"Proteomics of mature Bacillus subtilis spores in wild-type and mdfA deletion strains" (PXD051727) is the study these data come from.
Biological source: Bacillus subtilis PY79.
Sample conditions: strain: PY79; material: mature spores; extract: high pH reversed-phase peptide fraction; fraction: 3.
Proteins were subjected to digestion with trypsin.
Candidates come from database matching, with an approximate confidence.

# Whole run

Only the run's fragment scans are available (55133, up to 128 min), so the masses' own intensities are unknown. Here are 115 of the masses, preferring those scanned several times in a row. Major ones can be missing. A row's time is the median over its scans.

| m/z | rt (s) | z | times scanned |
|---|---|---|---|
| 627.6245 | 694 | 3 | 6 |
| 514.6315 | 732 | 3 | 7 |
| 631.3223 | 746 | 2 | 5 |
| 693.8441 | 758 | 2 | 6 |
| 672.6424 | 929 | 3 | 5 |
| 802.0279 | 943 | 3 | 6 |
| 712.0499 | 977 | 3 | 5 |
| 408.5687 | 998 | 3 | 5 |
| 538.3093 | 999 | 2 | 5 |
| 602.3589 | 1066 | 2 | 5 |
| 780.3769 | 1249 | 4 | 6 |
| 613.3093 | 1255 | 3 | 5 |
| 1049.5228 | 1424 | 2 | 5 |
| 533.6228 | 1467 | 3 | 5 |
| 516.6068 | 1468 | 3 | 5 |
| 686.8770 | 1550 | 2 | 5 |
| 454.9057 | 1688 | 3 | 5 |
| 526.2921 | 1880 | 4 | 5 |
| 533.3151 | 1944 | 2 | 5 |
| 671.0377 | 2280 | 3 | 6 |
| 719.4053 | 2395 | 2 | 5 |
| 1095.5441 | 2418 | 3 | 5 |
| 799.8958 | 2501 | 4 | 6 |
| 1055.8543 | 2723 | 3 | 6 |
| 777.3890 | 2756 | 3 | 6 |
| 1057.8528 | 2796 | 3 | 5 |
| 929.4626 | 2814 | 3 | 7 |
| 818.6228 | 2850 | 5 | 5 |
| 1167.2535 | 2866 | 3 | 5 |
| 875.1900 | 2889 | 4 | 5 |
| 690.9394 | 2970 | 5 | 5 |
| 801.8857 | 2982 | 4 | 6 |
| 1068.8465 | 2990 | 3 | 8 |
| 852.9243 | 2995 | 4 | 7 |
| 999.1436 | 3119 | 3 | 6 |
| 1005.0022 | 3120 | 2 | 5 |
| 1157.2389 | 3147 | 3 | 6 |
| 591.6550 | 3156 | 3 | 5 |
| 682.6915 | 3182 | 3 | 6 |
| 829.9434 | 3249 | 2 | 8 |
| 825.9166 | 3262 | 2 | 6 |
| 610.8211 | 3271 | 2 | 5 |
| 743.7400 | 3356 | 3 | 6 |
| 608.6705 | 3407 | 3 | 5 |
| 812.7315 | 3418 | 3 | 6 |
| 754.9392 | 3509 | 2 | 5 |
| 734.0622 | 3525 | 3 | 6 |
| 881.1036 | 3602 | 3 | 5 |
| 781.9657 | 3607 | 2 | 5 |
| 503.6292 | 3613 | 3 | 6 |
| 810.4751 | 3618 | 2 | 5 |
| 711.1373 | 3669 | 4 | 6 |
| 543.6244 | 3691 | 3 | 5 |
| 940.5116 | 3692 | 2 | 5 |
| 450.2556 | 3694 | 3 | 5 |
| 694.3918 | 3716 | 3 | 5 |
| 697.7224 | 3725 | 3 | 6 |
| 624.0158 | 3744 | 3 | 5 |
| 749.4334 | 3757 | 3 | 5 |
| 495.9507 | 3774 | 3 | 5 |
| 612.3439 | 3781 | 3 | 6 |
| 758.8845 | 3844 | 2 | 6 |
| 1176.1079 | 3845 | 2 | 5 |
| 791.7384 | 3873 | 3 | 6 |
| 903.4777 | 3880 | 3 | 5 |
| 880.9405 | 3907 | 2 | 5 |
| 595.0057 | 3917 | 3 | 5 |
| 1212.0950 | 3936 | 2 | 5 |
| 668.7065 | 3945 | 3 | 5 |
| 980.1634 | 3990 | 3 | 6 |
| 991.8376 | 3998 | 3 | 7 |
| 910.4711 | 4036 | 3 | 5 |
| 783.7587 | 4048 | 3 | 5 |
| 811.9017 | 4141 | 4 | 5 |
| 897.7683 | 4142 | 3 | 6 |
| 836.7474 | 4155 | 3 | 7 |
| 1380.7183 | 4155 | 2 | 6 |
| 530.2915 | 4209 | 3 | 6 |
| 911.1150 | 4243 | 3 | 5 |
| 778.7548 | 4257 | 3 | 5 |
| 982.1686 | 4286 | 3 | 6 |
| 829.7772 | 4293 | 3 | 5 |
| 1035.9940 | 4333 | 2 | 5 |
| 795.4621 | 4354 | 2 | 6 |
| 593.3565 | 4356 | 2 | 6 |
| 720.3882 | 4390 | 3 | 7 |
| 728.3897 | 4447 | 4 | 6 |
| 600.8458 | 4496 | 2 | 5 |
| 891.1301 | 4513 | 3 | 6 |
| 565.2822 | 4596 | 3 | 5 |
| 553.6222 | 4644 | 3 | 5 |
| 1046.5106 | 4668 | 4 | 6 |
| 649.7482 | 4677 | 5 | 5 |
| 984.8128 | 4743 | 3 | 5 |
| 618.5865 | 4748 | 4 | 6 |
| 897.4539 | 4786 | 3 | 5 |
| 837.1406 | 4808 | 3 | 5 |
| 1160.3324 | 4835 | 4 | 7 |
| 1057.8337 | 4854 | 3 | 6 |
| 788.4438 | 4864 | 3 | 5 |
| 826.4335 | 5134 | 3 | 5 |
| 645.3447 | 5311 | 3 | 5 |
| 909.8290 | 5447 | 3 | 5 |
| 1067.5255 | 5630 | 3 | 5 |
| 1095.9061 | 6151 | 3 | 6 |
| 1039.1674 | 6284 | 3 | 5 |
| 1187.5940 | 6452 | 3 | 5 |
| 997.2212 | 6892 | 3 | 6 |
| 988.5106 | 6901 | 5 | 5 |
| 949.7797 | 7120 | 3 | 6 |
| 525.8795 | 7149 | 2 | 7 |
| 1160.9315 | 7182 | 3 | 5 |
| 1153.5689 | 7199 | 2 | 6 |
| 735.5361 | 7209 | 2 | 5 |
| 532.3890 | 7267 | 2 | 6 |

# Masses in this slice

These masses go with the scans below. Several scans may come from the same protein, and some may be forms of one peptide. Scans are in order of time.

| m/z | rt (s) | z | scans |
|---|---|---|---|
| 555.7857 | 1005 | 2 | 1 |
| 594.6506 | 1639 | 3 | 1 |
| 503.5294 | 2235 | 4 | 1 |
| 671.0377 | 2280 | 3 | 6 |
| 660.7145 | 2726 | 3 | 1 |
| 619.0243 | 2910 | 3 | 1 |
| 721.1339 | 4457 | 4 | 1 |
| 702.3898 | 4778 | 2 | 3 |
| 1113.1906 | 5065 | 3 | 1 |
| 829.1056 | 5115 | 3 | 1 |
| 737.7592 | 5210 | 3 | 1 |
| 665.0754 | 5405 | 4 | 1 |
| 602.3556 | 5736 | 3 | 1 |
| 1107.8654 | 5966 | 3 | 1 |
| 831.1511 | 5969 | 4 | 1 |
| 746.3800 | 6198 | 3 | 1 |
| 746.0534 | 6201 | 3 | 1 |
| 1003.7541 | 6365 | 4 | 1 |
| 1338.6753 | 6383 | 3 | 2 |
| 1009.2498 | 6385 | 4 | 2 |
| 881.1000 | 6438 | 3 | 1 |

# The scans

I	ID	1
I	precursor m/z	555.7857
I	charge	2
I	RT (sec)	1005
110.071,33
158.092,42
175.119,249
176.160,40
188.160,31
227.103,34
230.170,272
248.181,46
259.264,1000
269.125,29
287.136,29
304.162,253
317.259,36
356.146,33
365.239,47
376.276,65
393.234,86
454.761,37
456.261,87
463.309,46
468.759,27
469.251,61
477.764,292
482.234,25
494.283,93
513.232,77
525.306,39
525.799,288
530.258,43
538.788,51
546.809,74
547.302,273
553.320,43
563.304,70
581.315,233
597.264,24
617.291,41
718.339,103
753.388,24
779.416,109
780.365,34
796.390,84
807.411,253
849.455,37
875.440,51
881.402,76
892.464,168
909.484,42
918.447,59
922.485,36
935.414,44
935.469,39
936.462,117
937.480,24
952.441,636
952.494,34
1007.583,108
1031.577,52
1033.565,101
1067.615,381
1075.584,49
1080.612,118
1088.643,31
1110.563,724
Fragment ions:
| m/z | ion |
|---|---|
| 175.119 | y1 +R |
| 304.162 | y2 +E |
| 530.258 | y4 +PE |
| 617.291 | y5 +S |
| 718.339 | y6 +T |
| 393.234 | b1 +(tmt)-Y |
| 494.283 | b2 +T |
| 581.315 | b3 +S |
| 807.411 | b5 +PE |
| 936.462 | b6 +E |
| 158.092 | y1-NH3 |
| 287.136 | y2-NH3 |
| 513.232 | y4-NH3 |
| 563.304 | b3-H2O |
| 918.447 | b6-H2O |
| 365.239 | a1 |
| 553.320 | a3 |
| 779.416 | a5 |
| 1110.563 | prec |
| 356.146 | int. PEE |
| 230.170 | tag ion |
Putative peptide: (tmt)-YTSPEER
Assignment confidence: 95%

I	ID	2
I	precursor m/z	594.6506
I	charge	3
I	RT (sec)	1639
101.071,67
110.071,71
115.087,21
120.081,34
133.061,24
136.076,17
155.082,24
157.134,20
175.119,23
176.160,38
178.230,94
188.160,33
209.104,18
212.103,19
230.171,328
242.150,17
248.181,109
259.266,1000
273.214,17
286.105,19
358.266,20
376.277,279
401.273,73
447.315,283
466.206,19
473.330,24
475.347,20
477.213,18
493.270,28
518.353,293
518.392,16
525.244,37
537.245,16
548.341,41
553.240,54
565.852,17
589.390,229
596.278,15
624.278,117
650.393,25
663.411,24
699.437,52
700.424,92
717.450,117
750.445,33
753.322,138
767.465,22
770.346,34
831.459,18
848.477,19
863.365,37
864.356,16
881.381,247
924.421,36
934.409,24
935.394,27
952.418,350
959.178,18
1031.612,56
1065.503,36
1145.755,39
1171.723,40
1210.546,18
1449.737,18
Fragment ions:
| m/z | ion |
|---|---|
| 376.277 | y1 +K(tmt) |
| 447.315 | y2 +A |
| 518.353 | y3 +A |
| 589.390 | y4 +A |
| 717.450 | y5 +Q |
| 553.240 | b5 |
| 624.278 | b6 +A |
| 753.322 | b7 +E |
| 881.381 | b8 +Q |
| 952.418 | b9 +A |
| 1065.503 | b10 +I |
| 358.266 | y1-H2O |
| 700.424 | y5-NH3 |
| 863.365 | b8-H2O |
| 864.356 | b8-NH3 |
| 934.409 | b9-H2O |
| 935.394 | b9-NH3 |
| 525.244 | a5 |
| 924.421 | a9 |
| 209.104 | int. HA |
| 242.150 | int. IQ |
| 466.206 | int. QEHA |
| 101.071 | imm Q |
| 110.071 | imm H |
| 230.171 | tag ion |
Putative peptide: ASQEHAEQAIQAAAK(tmt)
Assignment confidence: 99%

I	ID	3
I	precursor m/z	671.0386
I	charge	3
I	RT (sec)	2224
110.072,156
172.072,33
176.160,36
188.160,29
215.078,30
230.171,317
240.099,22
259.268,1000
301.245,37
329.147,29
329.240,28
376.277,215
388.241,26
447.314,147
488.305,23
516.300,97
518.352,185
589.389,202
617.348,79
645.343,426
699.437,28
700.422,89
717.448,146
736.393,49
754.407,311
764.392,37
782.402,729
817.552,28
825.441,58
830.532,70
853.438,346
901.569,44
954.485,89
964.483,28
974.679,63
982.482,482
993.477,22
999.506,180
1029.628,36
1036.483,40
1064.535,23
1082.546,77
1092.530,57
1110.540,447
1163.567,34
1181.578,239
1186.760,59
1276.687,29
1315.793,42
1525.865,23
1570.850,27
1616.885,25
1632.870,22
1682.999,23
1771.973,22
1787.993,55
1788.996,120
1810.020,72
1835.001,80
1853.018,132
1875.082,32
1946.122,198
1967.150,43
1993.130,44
Against scan 2, the neutral mass is about 229.16 Da heavier. The peaks in common include scan 2's y1, y2, y3, y4 and y5. Shifted by that mass: scan 2's b5 to 782.402, b6 to 853.438, b7 to 982.482, b8 to 1110.540, b9 to 1181.578.
Fragment ions:
| m/z | ion |
|---|---|
| 376.277 | y1 +K(tmt) |
| 447.314 | y2 +A |
| 518.352 | y3 +A |
| 589.389 | y4 +A |
| 717.448 | y5 +Q |
| 830.532 | y6 +I |
| 901.569 | y7 +A |
| 1029.628 | y8 +Q |
| 388.241 | b2 +(tmt)-AS |
| 516.300 | b3 +Q |
| 645.343 | b4 +E |
| 782.402 | b5 +H |
| 853.438 | b6 +A |
| 982.482 | b7 +E |
| 1110.540 | b8 +Q |
| 1181.578 | b9 +A |
| 700.422 | y5-NH3 |
| 764.392 | b5-H2O |
| 1092.530 | b8-H2O |
| 1163.567 | b9-H2O |
| 488.305 | a3 |
| 617.348 | a4 |
| 754.407 | a5 |
| 825.441 | a6 |
| 954.485 | a7 |
| 1082.546 | a8 |
| 329.147 | int. AEQ |
| 110.072 | imm H |
| 230.171 | tag ion |
Putative peptide: (tmt)-ASQEHAEQAIQAAAK(tmt)
Assignment confidence: 99%

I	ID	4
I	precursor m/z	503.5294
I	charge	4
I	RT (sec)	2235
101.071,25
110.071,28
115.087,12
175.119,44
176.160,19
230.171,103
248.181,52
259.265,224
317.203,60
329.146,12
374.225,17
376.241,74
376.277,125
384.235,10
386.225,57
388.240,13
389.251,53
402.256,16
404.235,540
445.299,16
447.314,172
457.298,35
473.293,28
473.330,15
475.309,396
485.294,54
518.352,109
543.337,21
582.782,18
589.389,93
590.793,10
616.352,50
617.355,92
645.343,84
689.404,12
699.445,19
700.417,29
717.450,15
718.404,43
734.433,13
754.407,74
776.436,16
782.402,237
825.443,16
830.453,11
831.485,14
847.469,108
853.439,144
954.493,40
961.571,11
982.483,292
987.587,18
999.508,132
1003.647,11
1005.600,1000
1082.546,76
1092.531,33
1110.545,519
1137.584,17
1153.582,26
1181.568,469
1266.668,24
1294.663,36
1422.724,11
Same neutral mass as scan 3, in a different charge state and at about the same time. Shared peaks include that scan's b7, b8, b9, y1, y2, y3, y4 and y5.
Fragment ions:
| m/z | ion |
|---|---|
| 376.277 | y1 +K(tmt) |
| 447.314 | y2 +A |
| 518.352 | y3 +A |
| 589.389 | y4 +A |
| 717.450 | y5 +Q |
| 388.240 | b2 +(tmt)-AS |
| 645.343 | b4 +QE |
| 782.402 | b5 +H |
| 853.439 | b6 +A |
| 982.483 | b7 +E |
| 1110.545 | b8 +Q |
| 1181.568 | b9 +A |
| 1294.663 | b10 +I |
| 1422.724 | b11 +Q |
| 700.417 | y5-NH3 |
| 1092.531 | b8-H2O |
| 582.782 | b9-NH3++ |
| 754.407 | a5 |
| 825.443 | a6 |
| 954.493 | a7 |
| 1082.546 | a8 |
| 1153.582 | a9 |
| 1266.668 | a10 |
| 329.146 | int. AEQ |
| 101.071 | imm Q |
| 110.071 | imm H |
| 230.171 | tag ion |
Putative peptide: (tmt)-ASQEHAEQAIQAAAK(tmt)
Assignment confidence: 98%

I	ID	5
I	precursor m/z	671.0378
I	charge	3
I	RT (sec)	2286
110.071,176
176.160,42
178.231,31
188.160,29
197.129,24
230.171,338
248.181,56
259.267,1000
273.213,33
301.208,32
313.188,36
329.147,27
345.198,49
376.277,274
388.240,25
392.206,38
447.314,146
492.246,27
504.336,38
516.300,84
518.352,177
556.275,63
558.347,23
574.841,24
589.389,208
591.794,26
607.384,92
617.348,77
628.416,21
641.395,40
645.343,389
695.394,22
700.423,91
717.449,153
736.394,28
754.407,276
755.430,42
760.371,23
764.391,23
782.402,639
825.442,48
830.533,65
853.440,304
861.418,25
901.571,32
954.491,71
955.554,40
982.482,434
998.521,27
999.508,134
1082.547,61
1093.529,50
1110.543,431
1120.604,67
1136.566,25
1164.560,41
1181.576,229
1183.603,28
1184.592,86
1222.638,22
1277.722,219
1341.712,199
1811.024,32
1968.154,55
Same precursor as scan 3. Recurring here: that scan's b9, y1, y2, y3, y4, y5, y6 and y7.
Fragment ions:
| m/z | ion |
|---|---|
| 376.277 | y1 +K(tmt) |
| 447.314 | y2 +A |
| 518.352 | y3 +A |
| 589.389 | y4 +A |
| 717.449 | y5 +Q |
| 830.533 | y6 +I |
| 901.571 | y7 +A |
| 301.208 | b1 +(tmt)-A |
| 388.240 | b2 +S |
| 516.300 | b3 +Q |
| 645.343 | b4 +E |
| 782.402 | b5 +H |
| 853.440 | b6 +A |
| 982.482 | b7 +E |
| 1110.543 | b8 +Q |
| 1181.576 | b9 +A |
| 700.423 | y5-NH3 |
| 764.391 | b5-H2O |
| 1164.560 | b9-NH3 |
| 273.213 | a1 |
| 617.348 | a4 |
| 754.407 | a5 |
| 825.442 | a6 |
| 954.491 | a7 |
| 1082.547 | a8 |
| 313.188 | int. QAI |
| 329.147 | int. AEQ |
| 110.071 | imm H |
| 230.171 | tag ion |
Putative peptide: (tmt)-ASQEHAEQAIQAAAK(tmt)
Assignment confidence: 99%

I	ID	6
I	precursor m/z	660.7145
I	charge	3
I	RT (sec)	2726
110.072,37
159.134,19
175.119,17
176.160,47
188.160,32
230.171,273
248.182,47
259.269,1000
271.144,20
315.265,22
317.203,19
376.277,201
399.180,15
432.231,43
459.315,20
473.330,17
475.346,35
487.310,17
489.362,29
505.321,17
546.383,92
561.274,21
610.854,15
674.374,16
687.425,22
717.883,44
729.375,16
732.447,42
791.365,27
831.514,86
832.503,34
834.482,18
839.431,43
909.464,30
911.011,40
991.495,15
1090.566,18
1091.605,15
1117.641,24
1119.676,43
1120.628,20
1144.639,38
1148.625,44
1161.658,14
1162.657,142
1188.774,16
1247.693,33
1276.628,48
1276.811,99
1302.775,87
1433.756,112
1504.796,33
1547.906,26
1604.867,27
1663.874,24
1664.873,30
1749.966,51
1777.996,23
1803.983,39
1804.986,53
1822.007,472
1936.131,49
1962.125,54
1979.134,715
Fragment ions:
| m/z | ion |
|---|---|
| 376.277 | y1 +K(tmt) |
| 475.346 | y2 +V |
| 546.383 | y3 +A |
| 732.447 | y5 +AD |
| 831.514 | y6 +V |
| 1188.774 | y7 +K(tmt) |
| 1547.906 | y10 +ETE |
| 317.203 | b1 +(tmt)-S |
| 432.231 | b2 +D |
| 561.274 | b3 +E |
| 791.365 | b5 +TE |
| 1148.625 | b6 +K(tmt) |
| 1247.693 | b7 +V |
| 1433.756 | b9 +AD |
| 1504.796 | b10 +A |
| 1120.628 | a6 |
| 1979.134 | prec |
| 230.171 | tag ion |
Putative peptide: (tmt)-SDETEK(tmt)VADAVK(tmt) selected as M+1
Assignment confidence: 99%

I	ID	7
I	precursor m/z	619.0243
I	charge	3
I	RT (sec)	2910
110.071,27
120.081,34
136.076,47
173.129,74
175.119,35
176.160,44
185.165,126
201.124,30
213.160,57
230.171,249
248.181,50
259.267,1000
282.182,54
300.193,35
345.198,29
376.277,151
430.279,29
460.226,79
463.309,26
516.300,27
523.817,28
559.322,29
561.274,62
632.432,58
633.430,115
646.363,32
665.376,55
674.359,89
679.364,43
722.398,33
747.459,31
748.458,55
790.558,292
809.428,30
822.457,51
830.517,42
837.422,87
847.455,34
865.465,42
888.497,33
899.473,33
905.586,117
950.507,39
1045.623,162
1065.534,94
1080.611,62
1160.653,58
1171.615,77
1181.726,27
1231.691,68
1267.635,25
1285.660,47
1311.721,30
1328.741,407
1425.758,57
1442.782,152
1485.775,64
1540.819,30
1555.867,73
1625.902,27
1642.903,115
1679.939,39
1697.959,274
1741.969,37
Fragment ions:
| m/z | ion |
|---|---|
| 175.119 | y1 +R |
| 430.279 | y4 +VVG |
| 559.322 | y5 +E |
| 1045.623 | y7 +K(tmt)E |
| 1160.653 | y8 +D |
| 1231.691 | y9 +A |
| 1328.741 | y10 +P |
| 1442.782 | y11 +N |
| 1555.867 | y12 +I |
| 1642.903 | y13 +S |
| 1741.969 | y14 +V |
| 213.160 | b2 +IV |
| 300.193 | b3 +S |
| 1311.721 | y10-NH3 |
| 282.182 | b3-H2O |
| 185.165 | a2 |
| 899.473 | int. PADK(tmt)EE |
| 230.171 | tag ion |
Putative peptide: IVSINPADK(tmt)EEVVGR
Assignment confidence: 99%

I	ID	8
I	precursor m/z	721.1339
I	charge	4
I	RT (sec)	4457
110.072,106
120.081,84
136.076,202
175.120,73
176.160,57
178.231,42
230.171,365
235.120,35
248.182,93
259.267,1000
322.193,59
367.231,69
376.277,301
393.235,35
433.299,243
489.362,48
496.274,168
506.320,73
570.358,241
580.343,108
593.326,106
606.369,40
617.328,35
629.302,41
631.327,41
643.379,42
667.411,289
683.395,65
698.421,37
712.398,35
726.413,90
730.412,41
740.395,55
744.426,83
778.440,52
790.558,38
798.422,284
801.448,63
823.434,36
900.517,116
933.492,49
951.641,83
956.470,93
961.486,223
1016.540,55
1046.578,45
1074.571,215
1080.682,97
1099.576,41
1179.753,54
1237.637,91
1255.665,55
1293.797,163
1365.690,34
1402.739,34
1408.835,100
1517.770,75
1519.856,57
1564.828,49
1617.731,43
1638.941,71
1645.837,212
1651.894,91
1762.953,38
Fragment ions:
| m/z | ion |
|---|---|
| 376.277 | y1 +K(tmt) |
| 951.641 | y4 +AFK(tmt) |
| 1080.682 | y5 +E |
| 1179.753 | y6 +V |
| 1293.797 | y7 +N |
| 1408.835 | y8 +N(deam) |
| 367.231 | b1 +(tmt)-H |
| 496.274 | b2 +E |
| 593.326 | b3 +P |
| 740.395 | b4 +F |
| 1519.856 | y9-NH3 |
| 1762.953 | y11-NH3 |
| 823.434 | b5-H2O |
| 712.398 | a4 |
| 110.072 | imm H |
| 120.081 | imm F |
| 230.171 | tag ion |
Putative peptide: (tmt)-HEPFTNFQDQN(deam)NVEAFK(tmt)K(tmt)
Assignment confidence: 55%
Also possible: (tmt)-HEPFTN(deam)FQDQNNVEAFK(tmt)K(tmt), probability 25%; (tmt)-HEPFTNFQDQNN(deam)VEAFK(tmt)K(tmt), probability 15%

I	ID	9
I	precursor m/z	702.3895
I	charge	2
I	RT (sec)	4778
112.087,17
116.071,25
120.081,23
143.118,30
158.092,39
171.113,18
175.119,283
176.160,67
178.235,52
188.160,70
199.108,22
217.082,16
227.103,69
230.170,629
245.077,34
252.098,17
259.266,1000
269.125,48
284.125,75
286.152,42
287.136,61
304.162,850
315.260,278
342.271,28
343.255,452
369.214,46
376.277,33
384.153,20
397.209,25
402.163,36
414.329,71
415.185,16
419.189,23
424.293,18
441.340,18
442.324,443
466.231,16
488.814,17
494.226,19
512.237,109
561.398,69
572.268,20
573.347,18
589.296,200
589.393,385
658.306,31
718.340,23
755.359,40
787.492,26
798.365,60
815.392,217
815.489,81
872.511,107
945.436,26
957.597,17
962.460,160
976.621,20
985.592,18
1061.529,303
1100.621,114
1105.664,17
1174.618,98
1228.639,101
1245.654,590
Fragment ions:
| m/z | ion |
|---|---|
| 175.119 | y1 +R |
| 304.162 | y2 +E |
| 419.189 | y3 +D |
| 589.296 | y5 +GL |
| 718.340 | y6 +E |
| 815.392 | y7 +P |
| 962.460 | y8 +F |
| 1061.529 | y9 +V |
| 343.255 | b1 +(tmt)-I |
| 442.324 | b2 +V |
| 589.393 | b3 +F |
| 815.489 | b5 +PE |
| 872.511 | b6 +G |
| 985.592 | b7 +L |
| 1100.621 | b8 +D |
| 158.092 | y1-NH3 |
| 286.152 | y2-H2O |
| 287.136 | y2-NH3 |
| 402.163 | y3-NH3 |
| 572.268 | y5-NH3 |
| 798.365 | y7-NH3 |
| 945.436 | y8-NH3 |
| 315.260 | a1 |
| 414.329 | a2 |
| 561.398 | a3 |
| 787.492 | a5 |
| 957.597 | a7 |
| 143.118 | int. GL-CO |
| 171.113 | int. GL |
| 199.108 | int. PE-CO |
| 217.082 | int. DE-CO |
| 227.103 | int. PE |
| 245.077 | int. DE |
| 284.125 | int. PEG |
| 397.209 | int. PEGL |
| 415.185 | int. EGLD |
| 512.237 | int. PEGLD |
| 112.087 | imm R-NH3 |
| 120.081 | imm F |
| 230.170 | tag ion |
Putative peptide: (tmt)-IVFPEGLDER
Assignment confidence: 99%

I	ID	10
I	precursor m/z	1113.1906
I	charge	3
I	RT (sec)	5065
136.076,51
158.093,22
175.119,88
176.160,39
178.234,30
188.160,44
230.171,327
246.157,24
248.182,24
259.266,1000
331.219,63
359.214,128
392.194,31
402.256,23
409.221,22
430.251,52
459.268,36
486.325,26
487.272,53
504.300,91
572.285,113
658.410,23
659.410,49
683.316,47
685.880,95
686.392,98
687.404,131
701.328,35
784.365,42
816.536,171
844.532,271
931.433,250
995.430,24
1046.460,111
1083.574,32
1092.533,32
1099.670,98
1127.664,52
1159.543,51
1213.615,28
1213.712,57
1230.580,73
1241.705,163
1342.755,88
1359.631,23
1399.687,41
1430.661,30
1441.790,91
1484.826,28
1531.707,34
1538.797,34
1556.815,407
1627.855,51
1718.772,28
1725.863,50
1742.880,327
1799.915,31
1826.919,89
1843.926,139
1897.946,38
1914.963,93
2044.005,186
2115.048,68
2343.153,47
Fragment ions:
| m/z | ion |
|---|---|
| 175.119 | y1 +R |
| 246.157 | y2 +A |
| 409.221 | y3 +Y |
| 572.285 | y4 +Y |
| 701.328 | y5 +E |
| 995.430 | y7 +FM(ox) |
| 359.214 | b1 +(tmt)-E |
| 430.251 | b2 +A |
| 487.272 | b3 +G |
| 844.532 | b4 +K(tmt) |
| 1127.664 | b6 +PW |
| 1241.705 | b7 +N |
| 685.880 | b8++ +E |
| 1441.790 | b9 +A |
| 1556.815 | b10 +D |
| 1627.855 | b11 +A |
| 1742.880 | b12 +D |
| 1843.926 | b13 +T |
| 1914.963 | b14 +A |
| 2044.005 | b15 +E |
| 2115.048 | b16 +A |
| 2343.153 | b18 +ID |
| 158.093 | y1-NH3 |
| 392.194 | y3-NH3 |
| 683.316 | y5-H2O |
| 784.365 | y6-CH4SO |
| 931.433 | y7-CH4SO |
| 1046.460 | y8-CH4SO |
| 1159.543 | y9-CH4SO |
| 1230.580 | y10-CH4SO |
| 1359.631 | y11-CH4SO |
| 1430.661 | y12-CH4SO |
| 1531.707 | y13-CH4SO |
| 1538.797 | b10-H2O |
| 1725.863 | b12-NH3 |
| 1897.946 | b14-NH3 |
| 331.219 | a1 |
| 402.256 | a2 |
| 816.536 | a4 |
| 1099.670 | a6 |
| 1213.712 | a7 |
| 486.325 | int. AGK(tmt) |
| 136.076 | imm Y |
| 230.171 | tag ion |
Putative peptide: (tmt)-EAGK(tmt)PWNEADADTAEAIDFM(ox)EYYAR
Assignment confidence: 99%

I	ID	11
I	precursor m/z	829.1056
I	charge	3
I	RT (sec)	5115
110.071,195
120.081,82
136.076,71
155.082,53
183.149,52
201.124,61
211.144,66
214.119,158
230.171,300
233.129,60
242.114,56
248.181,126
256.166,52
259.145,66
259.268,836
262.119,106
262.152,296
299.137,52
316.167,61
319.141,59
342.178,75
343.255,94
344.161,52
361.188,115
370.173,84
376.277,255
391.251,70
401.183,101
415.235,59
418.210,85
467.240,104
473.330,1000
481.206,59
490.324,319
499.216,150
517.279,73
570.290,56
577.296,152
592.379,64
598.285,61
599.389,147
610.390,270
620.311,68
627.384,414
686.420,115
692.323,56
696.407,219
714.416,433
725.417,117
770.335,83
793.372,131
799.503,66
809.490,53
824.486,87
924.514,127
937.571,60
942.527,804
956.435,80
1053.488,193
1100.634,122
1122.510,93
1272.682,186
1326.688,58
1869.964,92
Fragment ions:
| m/z | ion |
|---|---|
| 376.277 | y1 +K(tmt) |
| 473.330 | y2 +P |
| 610.390 | y3 +H |
| 725.417 | y4 +D |
| 824.486 | y5 +V |
| 937.571 | y6 +L |
| 1100.634 | y7 +Y |
| 1272.682 | y9 +GD |
| 1869.964 | y16 |
| 256.166 | b3 +GVV |
| 517.279 | b5 +NF |
| 592.379 | y3-H2O |
| 242.114 | int. PGS |
| 299.137 | int. PGSG |
| 361.188 | int. VNF |
| 370.173 | int. PGSGA |
| 499.216 | int. PGSGAE |
| 110.071 | imm H |
| 120.081 | imm F |
| 136.076 | imm Y |
| 230.171 | tag ion |
Putative peptide: GVVNFVPGSGAEVGDYLVDHPK(tmt)
Assignment confidence: 99%

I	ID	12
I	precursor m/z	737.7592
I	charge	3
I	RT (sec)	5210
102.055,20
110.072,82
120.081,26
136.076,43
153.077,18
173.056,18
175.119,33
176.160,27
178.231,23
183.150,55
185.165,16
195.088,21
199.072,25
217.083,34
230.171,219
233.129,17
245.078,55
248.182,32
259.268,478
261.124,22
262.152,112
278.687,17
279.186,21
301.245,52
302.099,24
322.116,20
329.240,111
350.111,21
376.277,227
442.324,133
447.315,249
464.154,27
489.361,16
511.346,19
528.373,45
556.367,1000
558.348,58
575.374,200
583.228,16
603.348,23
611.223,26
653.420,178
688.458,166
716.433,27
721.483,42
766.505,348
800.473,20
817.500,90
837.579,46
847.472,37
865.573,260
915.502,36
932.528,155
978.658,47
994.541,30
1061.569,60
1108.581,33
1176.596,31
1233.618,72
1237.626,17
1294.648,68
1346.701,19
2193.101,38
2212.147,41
Fragment ions:
| m/z | ion |
|---|---|
| 376.277 | y1 +K(tmt) |
| 447.315 | y2 +A |
| 575.374 | y3 +Q |
| 688.458 | y4 +I |
| 817.500 | y5 +E |
| 932.528 | y6 +N(deam) |
| 1061.569 | y7 +E |
| 1176.596 | y8 +N(deam) |
| 1233.618 | y9 +G |
| 1346.701 | y10 +I |
| 329.240 | b1 +(tmt)-V |
| 442.324 | b2 +L |
| 556.367 | b3 +N |
| 653.420 | b4 +P |
| 766.505 | b5 +I |
| 865.573 | b6 +V |
| 978.658 | b7 +I |
| 558.348 | y3-NH3 |
| 800.473 | y5-NH3 |
| 915.502 | y6-NH3 |
| 301.245 | a1 |
| 528.373 | a3 |
| 837.579 | a6 |
| 173.056 | int. GN(deam) |
| 217.083 | int. N(deam)E-CO |
| 245.078 | int. N(deam)E |
| 302.099 | int. GN(deam)E |
| 102.055 | imm E |
| 230.171 | tag ion |
Putative peptide: (tmt)-VLNPIVIGN(deam)EN(deam)EIQAK(tmt)
Assignment confidence: 99%

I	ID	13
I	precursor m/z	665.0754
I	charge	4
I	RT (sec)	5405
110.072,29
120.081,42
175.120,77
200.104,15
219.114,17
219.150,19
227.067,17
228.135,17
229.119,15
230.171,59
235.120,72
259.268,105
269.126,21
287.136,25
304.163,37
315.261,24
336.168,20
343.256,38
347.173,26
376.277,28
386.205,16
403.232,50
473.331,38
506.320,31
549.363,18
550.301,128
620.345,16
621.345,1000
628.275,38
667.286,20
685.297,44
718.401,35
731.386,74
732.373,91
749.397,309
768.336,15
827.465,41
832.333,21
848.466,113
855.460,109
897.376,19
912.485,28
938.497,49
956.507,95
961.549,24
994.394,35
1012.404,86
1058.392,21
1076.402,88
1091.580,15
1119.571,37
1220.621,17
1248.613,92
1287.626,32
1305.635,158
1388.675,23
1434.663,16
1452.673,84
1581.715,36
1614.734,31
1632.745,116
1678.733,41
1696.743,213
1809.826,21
Fragment ions:
| m/z | ion |
|---|---|
| 175.120 | y1 +R |
| 304.163 | y2 +E |
| 403.232 | y3 +V |
| 550.301 | y4 +F |
| 749.397 | y6 +QA |
| 848.466 | y7 +V |
| 961.549 | y8 +L |
| 343.256 | b1 +(tmt)-I |
| 506.320 | b2 +Y |
| 621.345 | b3 +D |
| 718.401 | b4 +P |
| 855.460 | b5 +H |
| 956.507 | b6 +T |
| 1119.571 | b7 +Y |
| 1248.613 | b8 +E |
| 1305.635 | b9 +G |
| 1452.673 | b10 +M(ox) |
| 1581.715 | b11 +E |
| 1696.743 | b12 +D |
| 1809.826 | b13 +L |
| 287.136 | y2-NH3 |
| 386.205 | y3-NH3 |
| 731.386 | y6-H2O |
| 732.373 | y6-NH3 |
| 938.497 | b6-H2O |
| 1287.626 | b9-H2O |
| 1388.675 | b10-CH4SO |
| 1434.663 | b10-H2O |
| 1632.745 | b12-CH4SO |
| 1678.733 | b12-H2O |
| 315.261 | a1 |
| 827.465 | a5 |
| 1091.580 | a7 |
| 1220.621 | a8 |
| 200.104 | int. QA |
| 219.114 | int. AF |
| 228.135 | int. VQ |
| 229.119 | int. DL |
| 235.120 | int. PH |
| 336.168 | int. PHT |
| 347.173 | int. QAF |
| 628.275 | int. PHTYE |
| 685.297 | int. PHTYEG |
| 110.072 | imm H |
| 120.081 | imm F |
| 230.171 | tag ion |
Putative peptide: (tmt)-IYDPHTYEGM(ox)EDLVQAFVER
Assignment confidence: 99%

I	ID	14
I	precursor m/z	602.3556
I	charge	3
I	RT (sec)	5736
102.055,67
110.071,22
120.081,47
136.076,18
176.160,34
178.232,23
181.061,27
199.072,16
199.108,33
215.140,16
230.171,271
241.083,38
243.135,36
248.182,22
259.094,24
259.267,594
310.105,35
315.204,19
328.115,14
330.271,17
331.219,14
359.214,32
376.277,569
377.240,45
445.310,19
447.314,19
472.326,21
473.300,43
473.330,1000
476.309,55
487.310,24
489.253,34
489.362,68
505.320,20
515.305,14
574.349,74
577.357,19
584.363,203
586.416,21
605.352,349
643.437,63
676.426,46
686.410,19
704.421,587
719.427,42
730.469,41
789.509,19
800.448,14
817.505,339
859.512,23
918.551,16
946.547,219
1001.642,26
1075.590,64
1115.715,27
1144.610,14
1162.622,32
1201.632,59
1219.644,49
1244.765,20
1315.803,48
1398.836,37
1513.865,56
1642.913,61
Fragment ions:
| m/z | ion |
|---|---|
| 376.277 | y1 +K(tmt) |
| 473.330 | y2 +P |
| 586.416 | y3 +L |
| 643.437 | y4 +G |
| 730.469 | y5 +S |
| 859.512 | y6 +E |
| 377.240 | b1 +(tmt)-F |
| 476.309 | b2 +V |
| 605.352 | b3 +E |
| 704.421 | b4 +V |
| 817.505 | b5 +L |
| 946.547 | b6 +E |
| 1075.590 | b7 +E |
| 1162.622 | b8 +S |
| 1219.644 | b9 +G |
| 686.410 | b4-H2O |
| 1144.610 | b8-H2O |
| 1201.632 | b9-H2O |
| 577.357 | a3 |
| 676.426 | a4 |
| 789.509 | a5 |
| 918.551 | a6 |
| 215.140 | int. LE-CO |
| 241.083 | int. EE-H2O |
| 243.135 | int. LE |
| 259.094 | int. EE |
| 102.055 | imm E |
| 120.081 | imm F |
| 230.171 | tag ion |
Putative peptide: (tmt)-FVEVLEESGLPK(tmt)
Assignment confidence: 99%

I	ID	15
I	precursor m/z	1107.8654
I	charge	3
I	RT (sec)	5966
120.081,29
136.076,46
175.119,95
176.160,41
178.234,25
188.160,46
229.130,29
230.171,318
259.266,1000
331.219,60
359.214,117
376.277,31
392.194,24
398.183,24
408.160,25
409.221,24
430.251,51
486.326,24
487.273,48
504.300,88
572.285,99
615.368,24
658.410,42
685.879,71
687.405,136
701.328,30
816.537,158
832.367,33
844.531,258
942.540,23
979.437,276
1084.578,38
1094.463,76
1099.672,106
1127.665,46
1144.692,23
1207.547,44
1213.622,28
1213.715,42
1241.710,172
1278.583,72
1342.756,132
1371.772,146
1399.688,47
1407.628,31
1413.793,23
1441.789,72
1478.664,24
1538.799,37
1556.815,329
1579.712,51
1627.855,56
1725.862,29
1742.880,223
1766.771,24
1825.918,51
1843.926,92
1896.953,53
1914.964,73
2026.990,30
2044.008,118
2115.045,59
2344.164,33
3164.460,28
Relative to scan 10, the neutral mass is about 15.98 Da lighter. The peaks in common include that scan's b13, b14, b15, b16, y1, y3, y4 and y5. Moved by the same mass: that scan's y7 to 979.437.
Fragment ions:
| m/z | ion |
|---|---|
| 175.119 | y1 +R |
| 409.221 | y3 +YA |
| 572.285 | y4 +Y |
| 701.328 | y5 +E |
| 832.367 | y6 +M |
| 979.437 | y7 +F |
| 1094.463 | y8 +D |
| 1207.547 | y9 +I |
| 1278.583 | y10 +A |
| 1407.628 | y11 +E |
| 1478.664 | y12 +A |
| 1579.712 | y13 +T |
| 359.214 | b1 +(tmt)-E |
| 430.251 | b2 +A |
| 487.273 | b3 +G |
| 844.531 | b4 +K(tmt) |
| 1127.665 | b6 +PW |
| 1241.710 | b7 +N |
| 685.879 | b8++ +E |
| 1441.789 | b9 +A |
| 1556.815 | b10 +D |
| 1627.855 | b11 +A |
| 1742.880 | b12 +D |
| 1843.926 | b13 +T |
| 1914.964 | b14 +A |
| 2044.008 | b15 +E |
| 2115.045 | b16 +A |
| 229.130 | y2-NH3 |
| 392.194 | y3-NH3 |
| 1538.799 | b10-H2O |
| 1725.862 | b12-NH3 |
| 1825.918 | b13-H2O |
| 1896.953 | b14-H2O |
| 2026.990 | b15-NH3 |
| 331.219 | a1 |
| 816.537 | a4 |
| 1099.672 | a6 |
| 1213.715 | a7 |
| 1413.793 | a9 |
| 398.183 | int. PWN |
| 408.160 | int. FME |
| 486.326 | int. AGK(tmt) |
| 120.081 | imm F |
| 136.076 | imm Y |
| 230.171 | tag ion |
Putative peptide: (tmt)-EAGK(tmt)PWNEADADTAEAIDFMEYYAR
Assignment confidence: 99%

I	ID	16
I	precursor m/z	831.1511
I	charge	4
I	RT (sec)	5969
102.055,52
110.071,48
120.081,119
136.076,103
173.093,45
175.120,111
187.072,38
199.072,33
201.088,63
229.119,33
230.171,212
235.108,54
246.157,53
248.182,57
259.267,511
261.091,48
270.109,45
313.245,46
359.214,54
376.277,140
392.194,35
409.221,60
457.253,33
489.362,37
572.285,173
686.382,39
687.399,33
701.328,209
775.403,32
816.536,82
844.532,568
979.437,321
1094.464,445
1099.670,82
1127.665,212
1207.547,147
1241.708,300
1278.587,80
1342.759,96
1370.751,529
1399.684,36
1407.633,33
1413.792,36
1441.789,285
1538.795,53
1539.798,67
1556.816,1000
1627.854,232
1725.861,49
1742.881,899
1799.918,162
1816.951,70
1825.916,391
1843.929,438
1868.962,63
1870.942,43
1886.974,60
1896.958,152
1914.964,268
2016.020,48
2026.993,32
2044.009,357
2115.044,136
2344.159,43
The same neutral mass as scan 15, at another charge and at about the same time. The peaks in common include that scan's y3, y4, y5, y7, y8, y9, y10 and y11.
Fragment ions:
| m/z | ion |
|---|---|
| 175.120 | y1 +R |
| 246.157 | y2 +A |
| 409.221 | y3 +Y |
| 572.285 | y4 +Y |
| 701.328 | y5 +E |
| 979.437 | y7 +FM |
| 1094.464 | y8 +D |
| 1207.547 | y9 +I |
| 1278.587 | y10 +A |
| 1407.633 | y11 +E |
| 359.214 | b1 +(tmt)-E |
| 844.532 | b4 +AGK(tmt) |
| 1127.665 | b6 +PW |
| 1241.708 | b7 +N |
| 1370.751 | b8 +E |
| 1441.789 | b9 +A |
| 1556.816 | b10 +D |
| 1627.854 | b11 +A |
| 1742.881 | b12 +D |
| 1843.929 | b13 +T |
| 1914.964 | b14 +A |
| 2044.009 | b15 +E |
| 2115.044 | b16 +A |
| 392.194 | y3-NH3 |
| 1538.795 | b10-H2O |
| 1539.798 | b10-NH3 |
| 1725.861 | b12-NH3 |
| 1825.916 | b13-H2O |
| 1896.958 | b14-H2O |
| 2026.993 | b15-NH3 |
| 816.536 | a4 |
| 1099.670 | a6 |
| 1342.759 | a8 |
| 1413.792 | a9 |
| 1886.974 | a14 |
| 2016.020 | a15 |
| 173.093 | int. TA |
| 187.072 | int. AD |
| 201.088 | int. EA |
| 229.119 | int. ID |
| 235.108 | int. YA |
| 261.091 | int. ME |
| 102.055 | imm E |
| 120.081 | imm F |
| 136.076 | imm Y |
| 230.171 | tag ion |
Putative peptide: (tmt)-EAGK(tmt)PWNEADADTAEAIDFMEYYAR
Assignment confidence: 99%

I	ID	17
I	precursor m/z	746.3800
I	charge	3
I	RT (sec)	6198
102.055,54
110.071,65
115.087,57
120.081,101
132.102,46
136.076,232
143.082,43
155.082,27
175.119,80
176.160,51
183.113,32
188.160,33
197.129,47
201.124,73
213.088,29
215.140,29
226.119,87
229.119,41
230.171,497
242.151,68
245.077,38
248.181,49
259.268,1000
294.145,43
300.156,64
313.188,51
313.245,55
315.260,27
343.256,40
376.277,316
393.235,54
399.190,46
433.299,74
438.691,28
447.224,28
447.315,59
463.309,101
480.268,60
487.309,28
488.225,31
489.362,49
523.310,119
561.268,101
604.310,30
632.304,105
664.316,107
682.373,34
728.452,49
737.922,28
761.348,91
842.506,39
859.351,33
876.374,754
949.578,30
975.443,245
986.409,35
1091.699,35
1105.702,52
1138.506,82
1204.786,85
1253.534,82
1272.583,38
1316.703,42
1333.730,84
Fragment ions:
| m/z | ion |
|---|---|
| 132.102 | y1 +L |
| 447.224 | b2 +(tmt)-GC(cam) |
| 561.268 | b3 +N |
| 632.304 | b4 +A |
| 761.348 | b5 +E |
| 876.374 | b6 +D |
| 975.443 | b7 +V |
| 1138.506 | b8 +Y |
| 1253.534 | b9 +N(deam) |
| 313.188 | y3-H2O |
| 859.351 | b6-NH3 |
| 604.310 | a4 |
| 300.156 | int. N(deam)LA |
| 102.055 | imm E |
| 136.076 | imm Y |
| 230.171 | tag ion |
Putative peptide: (tmt)-GC(cam)NAEDVYN(deam)LALITAAQAL
Assignment confidence: 98%

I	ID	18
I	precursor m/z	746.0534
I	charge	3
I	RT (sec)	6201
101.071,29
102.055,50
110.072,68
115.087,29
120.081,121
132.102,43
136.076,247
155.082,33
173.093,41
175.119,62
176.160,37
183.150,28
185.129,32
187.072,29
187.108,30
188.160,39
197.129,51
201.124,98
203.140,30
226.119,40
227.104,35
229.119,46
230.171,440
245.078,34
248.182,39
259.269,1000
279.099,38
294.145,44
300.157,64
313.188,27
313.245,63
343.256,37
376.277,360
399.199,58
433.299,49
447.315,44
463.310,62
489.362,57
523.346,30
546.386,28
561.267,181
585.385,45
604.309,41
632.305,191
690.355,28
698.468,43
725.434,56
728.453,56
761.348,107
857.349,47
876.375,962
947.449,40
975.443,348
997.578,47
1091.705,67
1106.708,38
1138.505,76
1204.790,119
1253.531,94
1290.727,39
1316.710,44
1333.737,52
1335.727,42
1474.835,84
Against scan 17, the neutral mass is about 0.98 Da lighter. Recurring here: scan 17's b3, b4, b5, b6, b7, b8 and y1.
Fragment ions:
| m/z | ion |
|---|---|
| 132.102 | y1 +L |
| 203.140 | y2 +A |
| 561.267 | b3 +(tmt)-GC(cam)N |
| 632.305 | b4 +A |
| 761.348 | b5 +E |
| 876.375 | b6 +D |
| 975.443 | b7 +V |
| 1138.505 | b8 +Y |
| 185.129 | y2-H2O |
| 313.188 | y3-H2O |
| 604.309 | a4 |
| 947.449 | a7 |
| 101.071 | imm Q |
| 102.055 | imm E |
| 136.076 | imm Y |
| 230.171 | tag ion |
Putative peptide: (tmt)-GC(cam)NAEDVYNLALITAAQAL
Assignment confidence: 90%

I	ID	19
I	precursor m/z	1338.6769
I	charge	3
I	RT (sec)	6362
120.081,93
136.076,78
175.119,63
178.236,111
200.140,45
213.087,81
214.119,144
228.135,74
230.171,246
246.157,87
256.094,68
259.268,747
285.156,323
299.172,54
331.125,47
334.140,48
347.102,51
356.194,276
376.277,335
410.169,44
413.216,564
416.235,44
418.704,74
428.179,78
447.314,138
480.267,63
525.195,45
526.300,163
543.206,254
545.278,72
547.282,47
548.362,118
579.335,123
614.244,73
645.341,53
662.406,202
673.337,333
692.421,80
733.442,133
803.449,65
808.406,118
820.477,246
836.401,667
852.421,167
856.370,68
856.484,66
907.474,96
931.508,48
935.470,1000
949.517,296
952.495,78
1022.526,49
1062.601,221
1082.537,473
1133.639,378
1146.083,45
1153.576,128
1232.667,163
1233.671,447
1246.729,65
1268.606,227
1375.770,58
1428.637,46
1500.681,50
Fragment ions:
| m/z | ion |
|---|---|
| 376.277 | y1 +K(tmt) |
| 447.314 | y2 +A |
| 548.362 | y3 +T |
| 662.406 | y4 +N |
| 733.442 | y5 +A |
| 820.477 | y6 +S |
| 949.517 | y7 +E |
| 1062.601 | y8 +I |
| 1133.639 | y9 +A |
| 1246.729 | y10 +I |
| 1375.770 | y11 +E |
| 416.235 | b2 +(tmt)-GE |
| 545.278 | b3 +E |
| 673.337 | b4 +Q |
| 836.401 | b5 +Y |
| 935.470 | b6 +V |
| 1082.537 | b7 +F |
| 1153.576 | b8 +A |
| 1268.606 | b9 +D |
| 1428.637 | b10 +C(cam) |
| 803.449 | y6-NH3 |
| 931.508 | y7-H2O |
| 645.341 | a4 |
| 808.406 | a5 |
| 907.474 | a6 |
| 200.140 | int. IN-CO |
| 213.087 | int. PD |
| 228.135 | int. IN |
| 299.172 | int. AIN |
| 331.125 | int. DSQ |
| 334.140 | int. FAD |
| 347.102 | int. ADC(cam) |
| 428.179 | int. PDSQ |
| 543.206 | int. PDSQD |
| 120.081 | imm F |
| 136.076 | imm Y |
| 230.171 | tag ion |
Putative peptide: (tmt)-GEEQYVFADC(cam)AINIAPDSQDLAEIAIESANTAK(tmt) selected as M+2
Assignment confidence: 90%
Also possible: (tmt)-GEEQYVFADC(cam)AIN(deam)IAPDSQDLAEIAIESANTAK(tmt) selected as M+1, probability 5%

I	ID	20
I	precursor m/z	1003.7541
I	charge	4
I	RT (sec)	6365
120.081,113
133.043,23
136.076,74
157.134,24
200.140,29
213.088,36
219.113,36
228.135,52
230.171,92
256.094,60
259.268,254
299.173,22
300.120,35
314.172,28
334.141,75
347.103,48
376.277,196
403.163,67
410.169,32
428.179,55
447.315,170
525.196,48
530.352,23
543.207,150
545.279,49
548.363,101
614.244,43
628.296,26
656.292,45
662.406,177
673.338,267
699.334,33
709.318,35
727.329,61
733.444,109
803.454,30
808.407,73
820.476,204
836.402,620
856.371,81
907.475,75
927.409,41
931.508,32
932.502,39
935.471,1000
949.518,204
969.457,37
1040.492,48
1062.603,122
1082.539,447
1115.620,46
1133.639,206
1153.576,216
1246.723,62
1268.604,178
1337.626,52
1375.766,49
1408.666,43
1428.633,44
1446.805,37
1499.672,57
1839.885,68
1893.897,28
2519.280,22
Fragment ions:
| m/z | ion |
|---|---|
| 376.277 | y1 +K(tmt) |
| 447.315 | y2 +A |
| 548.363 | y3 +T |
| 662.406 | y4 +N |
| 733.444 | y5 +A |
| 820.476 | y6 +S |
| 949.518 | y7 +E |
| 1062.603 | y8 +I |
| 1133.639 | y9 +A |
| 1246.723 | y10 +I |
| 1375.766 | y11 +E |
| 1446.805 | y12 +A |
| 545.279 | b3 +(tmt)-GEE |
| 673.338 | b4 +Q |
| 836.402 | b5 +Y |
| 935.471 | b6 +V |
| 1082.539 | b7 +F |
| 1153.576 | b8 +A |
| 1268.604 | b9 +D |
| 1428.633 | b10 +C(cam) |
| 1499.672 | b11 +A |
| 1839.885 | b14 +INI |
| 530.352 | y3-H2O |
| 803.454 | y6-NH3 |
| 931.508 | y7-H2O |
| 1115.620 | y9-H2O |
| 1893.897 | b15-NH3 |
| 808.407 | a5 |
| 907.475 | a6 |
| 200.140 | int. IN-CO |
| 213.088 | int. PD |
| 219.113 | int. FA |
| 228.135 | int. IN |
| 299.173 | int. AIN |
| 300.120 | int. PDS |
| 314.172 | int. LAE |
| 334.141 | int. FAD |
| 347.103 | int. ADC(cam) |
| 428.179 | int. PDSQ |
| 543.207 | int. PDSQD |
| 656.292 | int. PDSQDL |
| 120.081 | imm F |
| 133.043 | imm C(cam) |
| 136.076 | imm Y |
| 230.171 | tag ion |
Putative peptide: (tmt)-GEEQYVFADC(cam)AINIAPDSQDLAEIAIESANTAK(tmt)
Assignment confidence: 99%

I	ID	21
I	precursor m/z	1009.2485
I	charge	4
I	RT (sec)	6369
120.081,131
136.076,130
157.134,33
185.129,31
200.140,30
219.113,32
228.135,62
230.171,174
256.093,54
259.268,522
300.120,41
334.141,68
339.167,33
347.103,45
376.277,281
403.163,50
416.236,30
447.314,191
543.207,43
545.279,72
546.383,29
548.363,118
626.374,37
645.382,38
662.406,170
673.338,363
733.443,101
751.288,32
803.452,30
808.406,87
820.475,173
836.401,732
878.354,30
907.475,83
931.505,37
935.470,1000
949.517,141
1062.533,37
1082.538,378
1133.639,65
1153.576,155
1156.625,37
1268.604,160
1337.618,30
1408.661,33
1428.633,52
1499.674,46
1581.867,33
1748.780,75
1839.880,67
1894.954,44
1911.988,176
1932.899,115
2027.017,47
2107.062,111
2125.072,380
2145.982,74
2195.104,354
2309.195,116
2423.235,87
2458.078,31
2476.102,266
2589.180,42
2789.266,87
Compared with scan 20, the neutral mass is about 21.98 Da heavier. The peaks in common include scan 20's y1, y2, y3, y4, y5, y6, y7 and y9.
Fragment ions:
| m/z | ion |
|---|---|
| 376.277 | y1 +K(tmt) |
| 447.314 | y2 +A |
| 548.363 | y3 +T |
| 662.406 | y4 +N |
| 733.443 | y5 +A |
| 820.475 | y6 +S |
| 949.517 | y7 +E |
| 1133.639 | y9 +AI |
| 1581.867 | y13 |
| 1911.988 | y16 +SQD |
| 2027.017 | y17 +D |
| 1062.533 | y18++ +P |
| 2195.104 | y19 +A |
| 416.236 | b2 +(tmt)-GE |
| 545.279 | b3 +E |
| 673.338 | b4 +Q |
| 836.401 | b5 +Y |
| 935.470 | b6 +V |
| 1082.538 | b7 +F |
| 1153.576 | b8 +A |
| 1268.604 | b9 +D |
| 1428.633 | b10 +C(cam) |
| 1499.674 | b11 +A |
| 1839.880 | b14 +INI |
| 645.382 | y4-NH3 |
| 803.452 | y6-NH3 |
| 931.505 | y7-H2O |
| 1894.954 | y16-NH3 |
| 808.406 | a5 |
| 907.475 | a6 |
| 157.134 | int. AI-CO |
| 185.129 | int. AI |
| 200.140 | int. IN-CO |
| 219.113 | int. FA |
| 228.135 | int. IN |
| 300.120 | int. PDS |
| 334.141 | int. FAD |
| 347.103 | int. ADC(cam) |
| 543.207 | int. PDSQD |
| 120.081 | imm F |
| 136.076 | imm Y |
| 230.171 | tag ion |
Putative peptide: (tmt)-GEEQYVFADC(cam)AINIAPDSQDLAEIAIESANTAK(tmt) + a sodium ion in place of a proton (+21.982 Da) (site open)
Assignment confidence: 90%

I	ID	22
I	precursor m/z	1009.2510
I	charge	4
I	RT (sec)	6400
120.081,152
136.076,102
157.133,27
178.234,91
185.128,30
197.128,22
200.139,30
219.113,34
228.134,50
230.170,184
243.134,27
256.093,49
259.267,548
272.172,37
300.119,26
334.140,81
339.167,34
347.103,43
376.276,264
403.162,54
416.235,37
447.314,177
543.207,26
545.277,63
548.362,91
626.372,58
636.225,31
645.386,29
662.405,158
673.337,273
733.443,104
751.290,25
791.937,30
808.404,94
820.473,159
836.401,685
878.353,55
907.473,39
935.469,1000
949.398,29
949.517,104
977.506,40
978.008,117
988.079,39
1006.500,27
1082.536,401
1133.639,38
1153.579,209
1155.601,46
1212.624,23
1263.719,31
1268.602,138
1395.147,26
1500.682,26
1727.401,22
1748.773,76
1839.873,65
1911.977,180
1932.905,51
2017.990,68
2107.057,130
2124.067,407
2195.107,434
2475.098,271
The same precursor as scan 21. A modification may sit on another residue here, which would move the fragments between the two sites. The peaks in common include that scan's y3, y4, y5, y6, y7, y9, y16 and y19.
Fragment ions:
| m/z | ion |
|---|---|
| 376.276 | y1 +K(tmt) |
| 447.314 | y2 +A |
| 548.362 | y3 +T |
| 662.405 | y4 +N |
| 733.443 | y5 +A |
| 820.473 | y6 +S |
| 949.517 | y7 +E |
| 1133.639 | y9 +AI |
| 1911.977 | y16 |
| 2124.067 | y18 +PD |
| 2195.107 | y19 +A |
| 416.235 | b2 +(tmt)-GE |
| 545.277 | b3 +E |
| 673.337 | b4 +Q |
| 836.401 | b5 +Y |
| 935.469 | b6 +V |
| 1082.536 | b7 +F |
| 1153.579 | b8 +A |
| 1268.602 | b9 +D |
| 1839.873 | b14 |
| 2475.098 | b20 |
| 2107.057 | y18-NH3 |
| 808.404 | a5 |
| 907.473 | a6 |
| 157.133 | int. AI-CO |
| 185.128 | int. AI |
| 200.139 | int. IN-CO |
| 219.113 | int. FA |
| 228.134 | int. IN |
| 243.134 | int. EI |
| 300.119 | int. PDS |
| 334.140 | int. FAD |
| 347.103 | int. ADC(cam) |
| 120.081 | imm F |
| 136.076 | imm Y |
| 230.170 | tag ion |
Putative peptide: (tmt)-GEEQYVFADC(cam)AINIAPDSQDLAEIAIESANTAK(tmt) with a sodium ion in place of a proton (+21.982 Da) (unlocalised)
Assignment confidence: 90%

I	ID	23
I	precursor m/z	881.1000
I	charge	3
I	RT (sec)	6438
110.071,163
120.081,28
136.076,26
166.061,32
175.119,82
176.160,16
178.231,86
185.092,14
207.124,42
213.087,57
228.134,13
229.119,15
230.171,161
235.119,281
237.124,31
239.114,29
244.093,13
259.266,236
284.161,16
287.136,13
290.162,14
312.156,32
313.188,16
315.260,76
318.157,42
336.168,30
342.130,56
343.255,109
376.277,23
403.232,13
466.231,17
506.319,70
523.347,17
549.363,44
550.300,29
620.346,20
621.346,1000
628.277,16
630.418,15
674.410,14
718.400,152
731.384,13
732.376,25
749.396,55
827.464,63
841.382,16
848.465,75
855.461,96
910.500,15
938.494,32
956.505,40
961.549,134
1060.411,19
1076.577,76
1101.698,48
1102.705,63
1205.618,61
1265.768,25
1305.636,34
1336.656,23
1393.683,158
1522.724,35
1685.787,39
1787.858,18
Compared with scan 13, the neutral mass is about 15.99 Da lighter. Shared peaks include that scan's b6, b9, y1, y3, y4, y6, y7 and y8.
Fragment ions:
| m/z | ion |
|---|---|
| 175.119 | y1 +R |
| 403.232 | y3 +VE |
| 550.300 | y4 +F |
| 749.396 | y6 +QA |
| 848.465 | y7 +V |
| 961.549 | y8 +L |
| 1076.577 | y9 +D |
| 1205.618 | y10 +E |
| 1336.656 | y11 +M |
| 1393.683 | y12 +G |
| 1522.724 | y13 +E |
| 1685.787 | y14 +Y |
| 343.255 | b1 +(tmt)-I |
| 506.319 | b2 +Y |
| 621.346 | b3 +D |
| 718.400 | b4 +P |
| 855.461 | b5 +H |
| 956.505 | b6 +T |
| 1305.636 | b9 +YEG |
| 287.136 | y2-NH3 |
| 731.384 | y6-H2O |
| 732.376 | y6-NH3 |
| 938.494 | b6-H2O |
| 315.260 | a1 |
| 827.464 | a5 |
| 185.092 | int. DP-CO |
| 207.124 | int. PH-CO |
| 213.087 | int. DP |
| 228.134 | int. VQ |
| 229.119 | int. DL |
| 235.119 | int. PH |
| 239.114 | int. HT |
| 318.157 | int. PHT-H2O |
| 336.168 | int. PHT |
| 628.277 | int. PHTYE |
| 110.071 | imm H |
| 120.081 | imm F |
| 136.076 | imm Y |
| 230.171 | tag ion |
Putative peptide: (tmt)-IYDPHTYEGMEDLVQAFVER
Assignment confidence: 95%

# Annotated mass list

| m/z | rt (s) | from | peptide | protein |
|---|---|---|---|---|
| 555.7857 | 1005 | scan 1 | (tmt)-YTSPEER | putC |
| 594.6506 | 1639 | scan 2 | ASQEHAEQAIQAAAK(tmt) | putC |
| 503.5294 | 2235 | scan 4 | (tmt)-ASQEHAEQAIQAAAK(tmt) | putC |
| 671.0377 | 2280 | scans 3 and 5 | (tmt)-ASQEHAEQAIQAAAK(tmt) | putC |
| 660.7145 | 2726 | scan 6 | (tmt)-SDETEK(tmt)VADAVK(tmt) selected as M+1 | pta |
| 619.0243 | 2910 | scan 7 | IVSINPADK(tmt)EEVVGR | putC |
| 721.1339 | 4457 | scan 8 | (tmt)-HEPFTNFQDQN(deam)NVEAFK(tmt)K(tmt) (site uncertain) | putC |
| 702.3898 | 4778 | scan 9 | (tmt)-IVFPEGLDER | pta |
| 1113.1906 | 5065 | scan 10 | (tmt)-EAGK(tmt)PWNEADADTAEAIDFM(ox)EYYAR | putC |
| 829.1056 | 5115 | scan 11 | GVVNFVPGSGAEVGDYLVDHPK(tmt) | putC |
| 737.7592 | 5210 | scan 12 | (tmt)-VLNPIVIGN(deam)EN(deam)EIQAK(tmt) | pta |
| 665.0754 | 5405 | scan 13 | (tmt)-IYDPHTYEGM(ox)EDLVQAFVER | pta |
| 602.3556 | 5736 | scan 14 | (tmt)-FVEVLEESGLPK(tmt) | putC |
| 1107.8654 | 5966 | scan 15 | (tmt)-EAGK(tmt)PWNEADADTAEAIDFMEYYAR | putC |
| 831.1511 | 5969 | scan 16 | (tmt)-EAGK(tmt)PWNEADADTAEAIDFMEYYAR | putC |
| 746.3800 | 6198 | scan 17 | (tmt)-GC(cam)NAEDVYN(deam)LALITAAQAL | pta |
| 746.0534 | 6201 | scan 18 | (tmt)-GC(cam)NAEDVYNLALITAAQAL | pta |
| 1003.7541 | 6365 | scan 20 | (tmt)-GEEQYVFADC(cam)AINIAPDSQDLAEIAIESANTAK(tmt) | pta |
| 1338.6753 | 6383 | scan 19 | (tmt)-GEEQYVFADC(cam)AINIAPDSQDLAEIAIESANTAK(tmt) selected as M+2 | pta |
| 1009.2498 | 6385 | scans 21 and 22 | (tmt)-GEEQYVFADC(cam)AINIAPDSQDLAEIAIESANTAK(tmt) with a sodium ion in place of a proton (+21.982 Da) (unlocalised) | pta |
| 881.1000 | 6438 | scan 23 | (tmt)-IYDPHTYEGMEDLVQAFVER | pta |

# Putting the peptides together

- Scans 1, 2, 3, 4, 5, 7, 8, 10, 11, 14, 15 and 16: 7 peptides of 1-pyrroline-5-carboxylate dehydrogenase 2 (putC, P94391). These scans cover residues 7-24, 52-66, 70-84, 91-97, 122-146 and 217-250 of its 515 residues.
- Scans 6, 9, 12, 13, 17, 18, 19, 20, 21, 22 and 23: 6 peptides of Phosphate acetyltransferase (pta, P39646). These scans cover residues 19-28, 41-56, 69-88, 158-190, 211-222 and 305-323 of its 323 residues.